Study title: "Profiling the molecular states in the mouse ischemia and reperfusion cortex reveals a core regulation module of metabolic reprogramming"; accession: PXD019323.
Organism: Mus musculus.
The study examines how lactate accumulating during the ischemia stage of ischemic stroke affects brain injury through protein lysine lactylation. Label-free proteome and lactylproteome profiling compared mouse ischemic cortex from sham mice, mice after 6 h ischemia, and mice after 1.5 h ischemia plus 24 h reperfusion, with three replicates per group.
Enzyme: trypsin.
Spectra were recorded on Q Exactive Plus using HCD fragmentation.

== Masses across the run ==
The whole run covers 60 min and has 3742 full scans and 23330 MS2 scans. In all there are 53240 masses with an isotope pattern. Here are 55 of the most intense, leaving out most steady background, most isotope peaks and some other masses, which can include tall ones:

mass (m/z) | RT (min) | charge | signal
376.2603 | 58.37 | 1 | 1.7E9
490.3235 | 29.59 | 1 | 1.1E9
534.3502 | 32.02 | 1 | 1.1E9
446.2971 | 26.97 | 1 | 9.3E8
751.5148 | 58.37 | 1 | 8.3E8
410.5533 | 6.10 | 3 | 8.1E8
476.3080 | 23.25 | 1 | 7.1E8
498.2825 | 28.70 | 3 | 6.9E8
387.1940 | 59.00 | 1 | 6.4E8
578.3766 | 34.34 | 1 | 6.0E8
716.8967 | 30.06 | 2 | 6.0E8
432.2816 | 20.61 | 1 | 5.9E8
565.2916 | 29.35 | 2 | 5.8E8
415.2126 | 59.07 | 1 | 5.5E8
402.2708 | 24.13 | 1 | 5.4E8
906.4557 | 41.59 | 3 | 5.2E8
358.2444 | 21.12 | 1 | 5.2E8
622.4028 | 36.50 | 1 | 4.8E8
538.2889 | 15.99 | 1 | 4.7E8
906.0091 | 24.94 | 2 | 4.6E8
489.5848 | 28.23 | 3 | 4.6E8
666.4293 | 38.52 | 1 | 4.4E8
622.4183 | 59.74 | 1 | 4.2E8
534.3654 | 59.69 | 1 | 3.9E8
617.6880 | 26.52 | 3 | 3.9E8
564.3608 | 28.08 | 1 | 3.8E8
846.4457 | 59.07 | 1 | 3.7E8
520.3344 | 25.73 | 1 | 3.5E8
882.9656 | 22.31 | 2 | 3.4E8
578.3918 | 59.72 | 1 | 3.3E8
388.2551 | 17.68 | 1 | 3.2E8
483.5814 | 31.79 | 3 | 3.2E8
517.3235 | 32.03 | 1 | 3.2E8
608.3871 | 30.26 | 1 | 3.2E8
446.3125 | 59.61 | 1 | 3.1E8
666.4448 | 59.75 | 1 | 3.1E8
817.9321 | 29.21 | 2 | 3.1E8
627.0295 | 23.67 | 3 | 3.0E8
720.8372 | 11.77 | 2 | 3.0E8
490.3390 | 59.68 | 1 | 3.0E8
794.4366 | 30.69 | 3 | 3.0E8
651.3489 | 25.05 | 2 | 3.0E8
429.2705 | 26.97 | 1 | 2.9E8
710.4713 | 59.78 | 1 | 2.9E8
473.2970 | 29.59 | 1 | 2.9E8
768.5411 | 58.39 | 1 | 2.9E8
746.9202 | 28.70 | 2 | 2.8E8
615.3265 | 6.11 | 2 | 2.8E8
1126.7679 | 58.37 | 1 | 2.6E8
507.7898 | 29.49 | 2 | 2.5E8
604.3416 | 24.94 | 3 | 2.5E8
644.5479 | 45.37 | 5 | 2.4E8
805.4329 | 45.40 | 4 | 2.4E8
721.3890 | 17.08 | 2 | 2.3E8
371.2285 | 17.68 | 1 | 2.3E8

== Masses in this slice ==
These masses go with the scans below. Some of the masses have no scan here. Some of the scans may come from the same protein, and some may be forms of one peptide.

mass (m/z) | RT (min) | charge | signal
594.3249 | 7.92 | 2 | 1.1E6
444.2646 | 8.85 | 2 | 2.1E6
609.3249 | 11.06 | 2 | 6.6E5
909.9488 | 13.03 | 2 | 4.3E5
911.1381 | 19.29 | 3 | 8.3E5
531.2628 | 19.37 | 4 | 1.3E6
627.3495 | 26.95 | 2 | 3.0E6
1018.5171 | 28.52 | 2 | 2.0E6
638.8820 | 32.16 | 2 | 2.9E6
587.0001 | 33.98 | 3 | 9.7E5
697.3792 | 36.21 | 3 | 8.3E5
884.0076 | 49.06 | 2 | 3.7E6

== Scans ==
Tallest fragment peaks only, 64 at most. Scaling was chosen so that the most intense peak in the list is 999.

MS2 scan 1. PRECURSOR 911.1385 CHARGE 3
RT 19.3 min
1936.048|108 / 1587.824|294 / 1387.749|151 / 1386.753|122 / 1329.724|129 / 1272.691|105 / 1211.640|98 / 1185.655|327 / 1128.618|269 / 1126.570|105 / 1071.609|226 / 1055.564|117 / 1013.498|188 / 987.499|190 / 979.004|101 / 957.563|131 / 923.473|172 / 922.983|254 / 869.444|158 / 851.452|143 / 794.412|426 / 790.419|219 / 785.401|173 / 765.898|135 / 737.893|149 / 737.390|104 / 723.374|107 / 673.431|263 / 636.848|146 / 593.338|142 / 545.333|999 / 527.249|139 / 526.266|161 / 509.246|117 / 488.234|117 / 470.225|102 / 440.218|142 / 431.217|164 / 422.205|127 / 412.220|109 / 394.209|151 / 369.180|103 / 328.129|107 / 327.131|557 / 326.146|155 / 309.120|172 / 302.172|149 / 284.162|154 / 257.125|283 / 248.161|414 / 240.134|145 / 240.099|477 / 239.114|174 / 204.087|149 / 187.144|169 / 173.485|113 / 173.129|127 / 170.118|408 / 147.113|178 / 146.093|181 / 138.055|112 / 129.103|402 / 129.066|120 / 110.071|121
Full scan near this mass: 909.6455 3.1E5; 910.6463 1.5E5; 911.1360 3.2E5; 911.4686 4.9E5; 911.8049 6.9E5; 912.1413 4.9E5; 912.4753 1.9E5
Peptide call: EFQNRQVQSLLELREAQADVETK
Assignment confidence: less likely, 25%
Close rivals: HSHMIAMIHSLSGGK(lac)ISPETVNLSI [less likely, 20%]
More than one sequence is compatible with the scan.
Peaks accounted for under the best match:
y1-H2O: 129.103
y1: 147.113
y2: 248.161
y8^2+: 431.217
y15^2+: 851.452
b8-NH3: 1013.498

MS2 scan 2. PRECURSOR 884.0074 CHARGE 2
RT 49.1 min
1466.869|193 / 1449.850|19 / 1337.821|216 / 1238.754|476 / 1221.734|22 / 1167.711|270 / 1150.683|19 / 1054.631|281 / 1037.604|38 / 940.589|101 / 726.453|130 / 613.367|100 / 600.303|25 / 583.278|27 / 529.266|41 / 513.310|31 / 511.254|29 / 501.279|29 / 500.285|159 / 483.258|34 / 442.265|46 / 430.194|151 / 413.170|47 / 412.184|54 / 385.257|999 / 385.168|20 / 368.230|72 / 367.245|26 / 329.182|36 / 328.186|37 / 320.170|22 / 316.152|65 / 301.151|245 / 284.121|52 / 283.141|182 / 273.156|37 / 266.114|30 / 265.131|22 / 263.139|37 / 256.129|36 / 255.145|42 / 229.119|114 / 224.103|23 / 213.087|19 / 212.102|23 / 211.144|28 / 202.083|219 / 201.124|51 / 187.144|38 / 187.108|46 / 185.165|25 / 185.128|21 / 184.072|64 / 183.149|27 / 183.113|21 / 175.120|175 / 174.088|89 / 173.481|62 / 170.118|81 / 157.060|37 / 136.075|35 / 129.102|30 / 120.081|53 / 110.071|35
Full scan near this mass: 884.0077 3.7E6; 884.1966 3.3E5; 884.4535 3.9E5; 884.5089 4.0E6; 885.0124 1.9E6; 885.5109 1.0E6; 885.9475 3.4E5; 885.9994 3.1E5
Peptide call: NSVEVALNK(hib)LLDPIR
Assignment confidence: highly likely, 90%
Protein: Tyrosine--tRNA ligase, cytoplasmic (Yars1, Q91WQ3)
Peaks accounted for:
a2: 174.088
y1: 175.120
internal-PI-CO: 183.149
b2-H2O: 184.072
internal-AL: 185.128
internal-SV: 187.108
internal-VE-CO: 201.124
b2: 202.083
internal-PI: 211.144
internal-DP: 213.087
internal-VE: 229.119
a3: 273.156
b3-H2O: 283.141
b3-NH3: 284.121
b3: 301.151
internal-SVE: 316.152
internal-VEV: 328.186
internal-NK(hib): 329.182
y3-H2O: 367.245
y3-NH3: 368.230
y3: 385.257
b4-H2O: 412.184
b4-NH3: 413.170
b4: 430.194
internal-LNK(hib): 442.265
y4-NH3: 483.258
y4: 500.285
b5-H2O: 511.254
b5: 529.266
b6-NH3: 583.278
b6: 600.303
y5: 613.367
y6: 726.453
y7: 940.589
y8-NH3: 1037.604
y8: 1054.631
y9-NH3: 1150.683
y9: 1167.711
y10-NH3: 1221.734
y10: 1238.754
y11: 1337.821
y12-NH3: 1449.850
y12: 1466.869

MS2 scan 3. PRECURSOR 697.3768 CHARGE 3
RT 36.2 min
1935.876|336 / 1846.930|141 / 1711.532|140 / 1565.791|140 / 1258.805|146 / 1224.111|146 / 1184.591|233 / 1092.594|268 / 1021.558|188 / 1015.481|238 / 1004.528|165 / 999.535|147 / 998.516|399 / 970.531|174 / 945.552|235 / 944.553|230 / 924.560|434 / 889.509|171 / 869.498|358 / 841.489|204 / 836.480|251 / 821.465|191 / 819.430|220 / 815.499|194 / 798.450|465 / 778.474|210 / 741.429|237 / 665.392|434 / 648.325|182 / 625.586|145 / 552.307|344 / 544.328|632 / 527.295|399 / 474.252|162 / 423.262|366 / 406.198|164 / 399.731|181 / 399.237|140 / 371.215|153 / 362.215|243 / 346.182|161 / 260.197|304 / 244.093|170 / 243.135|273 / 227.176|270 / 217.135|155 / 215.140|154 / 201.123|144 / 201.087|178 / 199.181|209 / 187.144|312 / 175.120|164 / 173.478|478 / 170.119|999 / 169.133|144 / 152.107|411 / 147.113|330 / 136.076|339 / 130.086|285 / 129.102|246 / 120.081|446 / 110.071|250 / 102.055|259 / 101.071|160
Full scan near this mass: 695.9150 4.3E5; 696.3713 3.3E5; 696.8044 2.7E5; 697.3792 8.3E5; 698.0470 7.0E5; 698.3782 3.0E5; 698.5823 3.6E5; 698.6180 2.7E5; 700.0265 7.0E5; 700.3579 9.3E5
Peptide call: RLEQK(hib)GAEADQIIEYLK
Assignment confidence: highly likely, 90%
Protein: Aminoacyl tRNA synthase complex-interacting multifunctional protein 1 (Aimp1, P31230)
Peaks accounted for:
immonium Q: 101.071
immonium E: 102.055
y1-H2O: 129.102
y1-NH3: 130.086
immonium Y: 136.076
y1: 147.113
y2: 260.197
b5-H2O^2+: 362.215
b5^2+: 371.215
b3: 399.237
b6^2+: 399.731
internal-IEY: 406.198
y3: 423.262
b4: 527.295
y4: 552.307
b11-NH3^2+: 648.325
y5: 665.392
b5: 741.429
y6: 778.474
b6: 798.450
a7: 841.489
b7: 869.498
y7-NH3: 889.509
a8: 970.531
b8: 998.516
y8-NH3: 1004.528
y8: 1021.558
y9: 1092.594
b10: 1184.591

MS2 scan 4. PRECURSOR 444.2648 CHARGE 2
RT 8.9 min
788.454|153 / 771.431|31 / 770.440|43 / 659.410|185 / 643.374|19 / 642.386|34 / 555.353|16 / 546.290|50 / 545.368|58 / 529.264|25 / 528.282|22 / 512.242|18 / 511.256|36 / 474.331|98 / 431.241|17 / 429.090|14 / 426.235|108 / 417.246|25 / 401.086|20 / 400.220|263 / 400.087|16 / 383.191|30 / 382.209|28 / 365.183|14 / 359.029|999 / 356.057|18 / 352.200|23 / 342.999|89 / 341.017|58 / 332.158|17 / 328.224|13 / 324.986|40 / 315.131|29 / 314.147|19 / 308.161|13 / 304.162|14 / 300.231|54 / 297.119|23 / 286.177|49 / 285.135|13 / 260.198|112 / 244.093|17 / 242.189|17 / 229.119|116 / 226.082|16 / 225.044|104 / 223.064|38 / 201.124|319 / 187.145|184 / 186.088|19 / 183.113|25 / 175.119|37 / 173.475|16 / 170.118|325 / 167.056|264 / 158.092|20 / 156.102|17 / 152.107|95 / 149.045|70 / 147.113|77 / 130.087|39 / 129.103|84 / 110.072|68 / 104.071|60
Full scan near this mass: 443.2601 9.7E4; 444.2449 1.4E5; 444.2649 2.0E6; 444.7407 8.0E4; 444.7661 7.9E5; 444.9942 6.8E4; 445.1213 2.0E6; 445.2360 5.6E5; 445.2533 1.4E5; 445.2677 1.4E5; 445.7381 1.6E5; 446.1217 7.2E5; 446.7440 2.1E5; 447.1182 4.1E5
Peptide call: VENAK(hib)LK
Assignment confidence: highly likely, 90%
Protein: Aminoacyl tRNA synthase complex-interacting multifunctional protein 1 (Aimp1, P31230)
Peaks accounted for:
y1-H2O: 129.103
y1-NH3: 130.087
y1: 147.113
a2: 201.124
b2: 229.119
y2-H2O: 242.189
y2: 260.198
internal-ENA-H2O: 297.119
internal-ENA: 315.131
internal-NAK(hib): 400.220
y3: 474.331
internal-ENAK(hib): 529.264
y4: 545.368
y5-NH3: 642.386
y5: 659.410
y6-H2O: 770.440
y6-NH3: 771.431
y6: 788.454

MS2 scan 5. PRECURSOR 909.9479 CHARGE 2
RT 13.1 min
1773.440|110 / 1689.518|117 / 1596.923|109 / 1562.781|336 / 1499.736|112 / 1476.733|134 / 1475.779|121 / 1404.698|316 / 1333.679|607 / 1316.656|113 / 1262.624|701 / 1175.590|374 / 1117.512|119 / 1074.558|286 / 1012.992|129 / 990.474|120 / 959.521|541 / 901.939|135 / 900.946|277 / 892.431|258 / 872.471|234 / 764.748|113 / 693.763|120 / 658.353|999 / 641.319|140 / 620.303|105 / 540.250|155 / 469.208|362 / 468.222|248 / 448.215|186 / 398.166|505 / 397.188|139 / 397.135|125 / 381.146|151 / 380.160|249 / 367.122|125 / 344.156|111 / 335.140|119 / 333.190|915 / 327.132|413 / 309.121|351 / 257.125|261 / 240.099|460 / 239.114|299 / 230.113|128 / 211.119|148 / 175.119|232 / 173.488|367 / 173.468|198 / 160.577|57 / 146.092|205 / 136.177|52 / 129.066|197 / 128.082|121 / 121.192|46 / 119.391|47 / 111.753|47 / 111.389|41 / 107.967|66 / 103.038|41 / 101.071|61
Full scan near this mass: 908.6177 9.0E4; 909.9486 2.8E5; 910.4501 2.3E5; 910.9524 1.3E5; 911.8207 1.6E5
Peptide call: QQSAAASTDSK(hib)PIDASR
Assignment confidence: highly likely, 90%
Protein: Aminoacyl tRNA synthase complex-interacting multifunctional protein 1 (Aimp1, P31230)
Peaks accounted for:
a1: 101.071
y1: 175.119
internal-SAA: 230.113
b2-H2O: 239.114
b2-NH3: 240.099
b2: 257.125
b3-NH3: 327.132
y3: 333.190
b3: 344.156
b4-H2O: 397.188
b4-NH3: 398.166
y4: 448.215
b5-H2O: 468.222
b5-NH3: 469.208
b6-NH3: 540.250
y6-NH3: 641.319
y6: 658.353
y7: 872.471
precursor-H2O^2+: 900.946
y8: 959.521
y9: 1074.558
y10: 1175.590
y11: 1262.624
y12-NH3: 1316.656
y12: 1333.679
y13: 1404.698
y15: 1562.781

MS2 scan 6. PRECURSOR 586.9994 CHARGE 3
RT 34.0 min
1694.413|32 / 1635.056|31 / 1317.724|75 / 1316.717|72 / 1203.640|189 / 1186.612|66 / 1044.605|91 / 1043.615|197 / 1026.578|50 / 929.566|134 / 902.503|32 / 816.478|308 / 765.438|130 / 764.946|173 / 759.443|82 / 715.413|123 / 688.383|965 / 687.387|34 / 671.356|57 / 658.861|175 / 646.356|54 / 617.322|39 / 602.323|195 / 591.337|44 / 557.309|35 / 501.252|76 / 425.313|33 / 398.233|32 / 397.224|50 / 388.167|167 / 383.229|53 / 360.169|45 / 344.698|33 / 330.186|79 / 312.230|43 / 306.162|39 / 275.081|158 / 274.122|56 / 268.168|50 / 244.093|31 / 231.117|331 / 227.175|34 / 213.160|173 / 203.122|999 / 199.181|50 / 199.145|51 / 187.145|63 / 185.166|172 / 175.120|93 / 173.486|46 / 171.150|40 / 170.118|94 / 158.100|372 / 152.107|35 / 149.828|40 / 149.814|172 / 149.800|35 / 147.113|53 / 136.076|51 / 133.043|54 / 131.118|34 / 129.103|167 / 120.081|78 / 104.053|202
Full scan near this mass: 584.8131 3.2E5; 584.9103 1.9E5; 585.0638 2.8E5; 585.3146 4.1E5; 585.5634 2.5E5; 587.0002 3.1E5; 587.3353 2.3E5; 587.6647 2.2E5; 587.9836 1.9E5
Peptide call: MVVLLC(cam)NLKPAK(hib)MR
Assignment confidence: highly likely, 85%
Protein: Aminoacyl tRNA synthase complex-interacting multifunctional protein 1 (Aimp1, P31230)
Peaks accounted for:
immonium M: 104.053
immonium C(cam): 133.043
internal-VV-CO: 171.150
y1: 175.120
internal-VL-CO: 185.166
internal-VV: 199.145
internal-LL-CO: 199.181
a2: 203.122
internal-VL: 213.160
internal-LL: 227.175
b2: 231.117
internal-LC(cam): 274.122
internal-C(cam)N: 275.081
y2: 306.162
internal-VVL: 312.230
b3: 330.186
y5^2+: 344.698
internal-PAK(hib): 383.229
internal-LC(cam)N: 388.167
internal-VVLL: 425.313
internal-LLC(cam)N: 501.252
y4: 591.337
y9^2+: 602.323
y10^2+: 658.861
y5-NH3: 671.356
y5: 688.383
y11^2+: 715.413
y12^2+: 764.946
y6: 816.478
y7: 929.566
y8-NH3: 1026.578
y8: 1043.615
y9-NH3: 1186.612
y9: 1203.640
y10: 1316.717
y10 M+1: 1317.724

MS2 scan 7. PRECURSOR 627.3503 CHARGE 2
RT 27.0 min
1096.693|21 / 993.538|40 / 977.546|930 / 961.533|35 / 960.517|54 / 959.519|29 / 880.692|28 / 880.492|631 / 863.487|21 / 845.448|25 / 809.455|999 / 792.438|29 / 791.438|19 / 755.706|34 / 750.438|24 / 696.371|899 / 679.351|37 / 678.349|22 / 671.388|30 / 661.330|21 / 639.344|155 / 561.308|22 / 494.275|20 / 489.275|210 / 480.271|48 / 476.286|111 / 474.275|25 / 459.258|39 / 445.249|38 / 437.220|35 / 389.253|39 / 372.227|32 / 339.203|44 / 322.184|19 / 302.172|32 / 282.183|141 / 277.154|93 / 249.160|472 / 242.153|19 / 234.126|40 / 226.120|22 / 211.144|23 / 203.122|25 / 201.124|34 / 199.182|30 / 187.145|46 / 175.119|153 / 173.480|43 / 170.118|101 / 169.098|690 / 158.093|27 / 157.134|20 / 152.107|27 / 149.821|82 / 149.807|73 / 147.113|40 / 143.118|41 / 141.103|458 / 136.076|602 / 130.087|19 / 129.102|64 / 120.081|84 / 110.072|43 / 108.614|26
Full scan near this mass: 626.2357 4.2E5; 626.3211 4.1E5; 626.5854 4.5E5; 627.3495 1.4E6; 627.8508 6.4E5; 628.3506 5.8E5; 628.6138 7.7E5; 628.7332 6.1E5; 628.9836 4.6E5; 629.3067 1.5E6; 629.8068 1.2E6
Peptide call: YLPALGYSK(hib)R
Assignment confidence: highly likely, 90%
Protein: Tyrosine--tRNA ligase, cytoplasmic (Yars1, Q91WQ3)
Peaks accounted for:
immonium Y: 136.076
internal-PA-CO: 141.103
y1-NH3: 158.093
internal-PA: 169.098
y1: 175.119
internal-LP: 211.144
internal-ALG: 242.153
a2: 249.160
b2: 277.154
internal-LPA: 282.183
internal-SK(hib): 302.172
internal-PALG: 339.203
y2-NH3: 372.227
y2: 389.253
b4: 445.249
y3-NH3: 459.258
y3: 476.286
y8-H2O^2+: 480.271
y8^2+: 489.275
y4: 639.344
y5-H2O: 678.349
y5-NH3: 679.351
y5: 696.371
y6-H2O: 791.438
y6-NH3: 792.438
y6: 809.455
y7: 880.492
y8-H2O: 959.519
y8-NH3: 960.517
y8: 977.546

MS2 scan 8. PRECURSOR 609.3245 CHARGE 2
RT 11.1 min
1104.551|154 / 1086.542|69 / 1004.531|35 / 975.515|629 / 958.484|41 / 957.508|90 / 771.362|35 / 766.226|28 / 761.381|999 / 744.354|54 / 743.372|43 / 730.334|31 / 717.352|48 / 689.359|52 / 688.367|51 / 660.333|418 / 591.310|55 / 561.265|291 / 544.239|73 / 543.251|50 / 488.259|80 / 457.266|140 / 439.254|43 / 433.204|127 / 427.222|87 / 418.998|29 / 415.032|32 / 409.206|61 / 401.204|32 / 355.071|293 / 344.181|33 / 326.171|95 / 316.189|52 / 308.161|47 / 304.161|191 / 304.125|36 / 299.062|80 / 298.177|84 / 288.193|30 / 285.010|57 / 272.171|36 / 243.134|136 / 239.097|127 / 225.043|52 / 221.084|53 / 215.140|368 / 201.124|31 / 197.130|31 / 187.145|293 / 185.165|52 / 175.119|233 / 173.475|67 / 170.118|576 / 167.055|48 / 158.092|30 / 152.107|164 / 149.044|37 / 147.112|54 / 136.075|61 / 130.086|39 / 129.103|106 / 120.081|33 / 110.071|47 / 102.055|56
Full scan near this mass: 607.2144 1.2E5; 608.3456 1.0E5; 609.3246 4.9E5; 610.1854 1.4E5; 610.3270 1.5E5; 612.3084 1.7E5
Peptide call: LEK(hib)TVQEER
Assignment confidence: highly likely, 90%
Protein: Calcium-binding and coiled-coil domain-containing protein 1 (Calcoco1, Q8CGU1)
Peaks accounted for:
immonium E: 102.055
y1-NH3: 158.092
y1: 175.119
internal-TV: 201.124
a2: 215.140
b2: 243.134
internal-K(hib)T-CO: 288.193
internal-K(hib)T-H2O: 298.177
y2: 304.161
internal-K(hib)T: 316.189
internal-EK(hib)-H2O: 326.171
internal-EK(hib): 344.181
y3: 433.204
b3-H2O: 439.254
b3: 457.266
y7^2+: 488.259
y4-H2O: 543.251
y4-NH3: 544.239
y4: 561.265
y5: 660.333
y6-H2O: 743.372
y6-NH3: 744.354
y6: 761.381
y7-H2O: 957.508
y7-NH3: 958.484
y7: 975.515
y8-H2O: 1086.542
y8: 1104.551

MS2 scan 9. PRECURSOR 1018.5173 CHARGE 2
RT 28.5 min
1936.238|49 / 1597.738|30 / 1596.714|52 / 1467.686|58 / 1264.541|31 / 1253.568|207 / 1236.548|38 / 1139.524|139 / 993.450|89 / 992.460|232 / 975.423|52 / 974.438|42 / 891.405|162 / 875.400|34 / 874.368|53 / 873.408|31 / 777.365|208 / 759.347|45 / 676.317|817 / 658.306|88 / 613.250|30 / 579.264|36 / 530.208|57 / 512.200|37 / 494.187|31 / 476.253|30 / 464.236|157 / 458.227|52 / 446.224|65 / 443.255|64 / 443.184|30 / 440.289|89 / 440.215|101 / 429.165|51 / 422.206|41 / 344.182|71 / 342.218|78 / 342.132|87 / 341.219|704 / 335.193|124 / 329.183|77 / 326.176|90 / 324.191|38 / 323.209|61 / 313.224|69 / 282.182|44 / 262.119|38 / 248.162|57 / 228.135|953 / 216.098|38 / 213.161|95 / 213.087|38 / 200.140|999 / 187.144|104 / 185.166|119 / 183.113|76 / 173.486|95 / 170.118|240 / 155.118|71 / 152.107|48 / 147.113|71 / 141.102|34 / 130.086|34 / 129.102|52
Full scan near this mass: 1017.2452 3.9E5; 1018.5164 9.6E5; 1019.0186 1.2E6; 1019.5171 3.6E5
Peptide call: NILVEK(hib)NFTNTPDESTK
Assignment confidence: highly likely, 90%
Protein: Protein IMPACT (Impact, O55091)
Peaks accounted for:
y1-H2O: 129.102
y1-NH3: 130.086
y1: 147.113
internal-LV-CO: 185.166
a2: 200.140
internal-PD: 213.087
internal-LV: 213.161
internal-TN: 216.098
b2: 228.135
y2: 248.162
internal-NF: 262.119
a3: 313.224
b3-H2O: 323.209
b3-NH3: 324.191
internal-K(hib)N: 329.183
y3: 335.193
b3: 341.219
internal-PDE: 342.132
internal-EK(hib): 344.182
internal-PDES: 429.165
internal-EK(hib)N-H2O: 440.215
b4: 440.289
internal-VEK(hib): 443.255
y4-H2O: 446.224
internal-EK(hib)N: 458.227
y4: 464.236
internal-K(hib)NF: 476.253
internal-PDEST: 530.208
y5: 579.264
y6-H2O: 658.306
y6: 676.317
y7-H2O: 759.347
y7: 777.365
y8: 891.405
y9-H2O: 974.438
y9-NH3: 975.423
y9: 992.460
y10: 1139.524
y11-NH3: 1236.548
y11: 1253.568

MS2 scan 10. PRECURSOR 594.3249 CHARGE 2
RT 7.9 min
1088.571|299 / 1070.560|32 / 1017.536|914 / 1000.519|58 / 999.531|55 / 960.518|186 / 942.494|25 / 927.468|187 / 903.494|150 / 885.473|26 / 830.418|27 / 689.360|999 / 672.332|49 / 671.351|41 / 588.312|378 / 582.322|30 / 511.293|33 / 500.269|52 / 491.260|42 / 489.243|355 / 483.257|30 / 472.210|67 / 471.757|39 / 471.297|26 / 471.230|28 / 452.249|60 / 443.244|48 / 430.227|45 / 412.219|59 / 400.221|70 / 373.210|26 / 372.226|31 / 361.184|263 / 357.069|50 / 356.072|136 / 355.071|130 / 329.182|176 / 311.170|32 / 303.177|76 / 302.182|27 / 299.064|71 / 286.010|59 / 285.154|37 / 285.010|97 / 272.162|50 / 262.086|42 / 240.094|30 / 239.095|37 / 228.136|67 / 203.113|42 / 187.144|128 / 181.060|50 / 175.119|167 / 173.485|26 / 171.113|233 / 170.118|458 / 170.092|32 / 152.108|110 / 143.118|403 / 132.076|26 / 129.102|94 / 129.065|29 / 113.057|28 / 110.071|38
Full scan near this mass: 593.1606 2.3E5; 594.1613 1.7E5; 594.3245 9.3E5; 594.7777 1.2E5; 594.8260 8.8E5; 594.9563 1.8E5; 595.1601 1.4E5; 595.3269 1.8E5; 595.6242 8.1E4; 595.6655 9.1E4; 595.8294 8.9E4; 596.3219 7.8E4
Peptide call: VAGGK(hib)TVQGER
Assignment confidence: highly likely, 90%
Protein: Threonine--tRNA ligase 2, cytoplasmic (Tars3, Q8BLY2)
Peaks accounted for:
internal-AG: 129.065
a2: 143.118
b2: 171.113
y1: 175.119
b3: 228.136
internal-GK(hib): 272.162
b4: 285.154
internal-GGK(hib): 329.182
y3: 361.184
internal-GK(hib)T: 373.210
internal-AGGK(hib): 400.221
y7-H2O^2+: 443.244
y7^2+: 452.249
y4-H2O: 471.230
y8-H2O^2+: 471.757
y4: 489.243
y9-H2O^2+: 500.269
b6-H2O: 582.322
y5: 588.312
y6-H2O: 671.351
y6-NH3: 672.332
y6: 689.360
y7: 903.494
y8: 960.518
y9-H2O: 999.531
y9-NH3: 1000.519
y9: 1017.536
y10-H2O: 1070.560
y10: 1088.571

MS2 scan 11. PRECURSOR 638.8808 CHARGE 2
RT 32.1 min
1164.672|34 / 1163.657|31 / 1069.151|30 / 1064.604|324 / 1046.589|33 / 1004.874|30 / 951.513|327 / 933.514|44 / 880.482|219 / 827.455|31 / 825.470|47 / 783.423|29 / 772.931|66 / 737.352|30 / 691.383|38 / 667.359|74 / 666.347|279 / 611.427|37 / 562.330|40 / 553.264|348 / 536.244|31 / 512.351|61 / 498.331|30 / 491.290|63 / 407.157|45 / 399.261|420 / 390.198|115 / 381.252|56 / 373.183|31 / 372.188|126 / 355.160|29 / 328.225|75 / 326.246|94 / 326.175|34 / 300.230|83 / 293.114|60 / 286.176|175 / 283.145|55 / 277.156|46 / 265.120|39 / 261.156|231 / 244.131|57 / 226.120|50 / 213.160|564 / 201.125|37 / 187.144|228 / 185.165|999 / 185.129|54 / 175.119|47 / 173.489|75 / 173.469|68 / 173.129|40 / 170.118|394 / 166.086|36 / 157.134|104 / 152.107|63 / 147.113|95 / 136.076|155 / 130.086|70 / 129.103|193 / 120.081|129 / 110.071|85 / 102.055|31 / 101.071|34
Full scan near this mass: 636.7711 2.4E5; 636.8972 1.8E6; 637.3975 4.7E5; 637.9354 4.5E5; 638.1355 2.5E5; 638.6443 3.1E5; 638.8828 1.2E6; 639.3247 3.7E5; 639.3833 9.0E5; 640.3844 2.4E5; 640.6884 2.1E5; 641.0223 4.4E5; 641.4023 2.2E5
Peptide call: LVLAK(hib)LYENK
Assignment confidence: highly likely, 90%
Protein: Protein IMPACT (Impact, O55091)
Peaks accounted for:
immonium E: 102.055
y1-H2O: 129.103
y1-NH3: 130.086
immonium Y: 136.076
y1: 147.113
internal-LA-CO: 157.134
internal-LA: 185.129
a2: 185.165
b2: 213.160
y2-NH3: 244.131
y2: 261.156
internal-YE-CO: 265.120
internal-LY: 277.156
internal-AK(hib): 286.176
internal-YE: 293.114
internal-K(hib)L-CO: 300.230
b3: 326.246
internal-K(hib)L: 328.225
y3-H2O: 372.188
y3: 390.198
internal-LAK(hib): 399.261
internal-YEN: 407.157
internal-K(hib)LY: 491.290
internal-VLAK(hib): 498.331
y4-NH3: 536.244
y4: 553.264
y5: 666.347
y6: 880.482
y7-H2O: 933.514
y7: 951.513
y8-H2O: 1046.589
y8: 1064.604
y9: 1163.657

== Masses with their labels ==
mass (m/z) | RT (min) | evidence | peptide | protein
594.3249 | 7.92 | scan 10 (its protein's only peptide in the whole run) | VAGGK(hib)TVQGER | Tars3 (rests on one peptide)
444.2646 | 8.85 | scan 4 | VENAK(hib)LK | Aimp1
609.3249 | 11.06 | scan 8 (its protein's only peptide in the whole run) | LEK(hib)TVQEER | Calcoco1 (rests on one peptide)
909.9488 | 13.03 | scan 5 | QQSAAASTDSK(hib)PIDASR | Aimp1
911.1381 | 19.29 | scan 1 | EFQNRQVQSLLELREAQADVETK (only a guess) | -
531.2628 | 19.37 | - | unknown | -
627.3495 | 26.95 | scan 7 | YLPALGYSK(hib)R | Yars1
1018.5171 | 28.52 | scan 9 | NILVEK(hib)NFTNTPDESTK | Impact
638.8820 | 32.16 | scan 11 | LVLAK(hib)LYENK | Impact
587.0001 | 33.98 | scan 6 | MVVLLC(cam)NLKPAK(hib)MR | Aimp1
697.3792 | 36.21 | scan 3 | RLEQK(hib)GAEADQIIEYLK | Aimp1
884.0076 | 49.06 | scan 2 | NSVEVALNK(hib)LLDPIR | Yars1

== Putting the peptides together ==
- Scans 2 and 7: 2 peptides of Tyrosine--tRNA ligase, cytoplasmic (Yars1, Q91WQ3). These scans cover residues 198-207 and 311-325 of its 528 residues.
- Scans 3, 4, 5 and 6: 4 peptides of Aminoacyl tRNA synthase complex-interacting multifunctional protein 1 (Aimp1, P31230). These scans cover residues 10-26, 50-56, 136-152 and 204-217 of its 310 residues.
- Scans 9 and 11: 2 peptides of Protein IMPACT (Impact, O55091). These scans cover residues 200-209 and 286-302 of its 318 residues.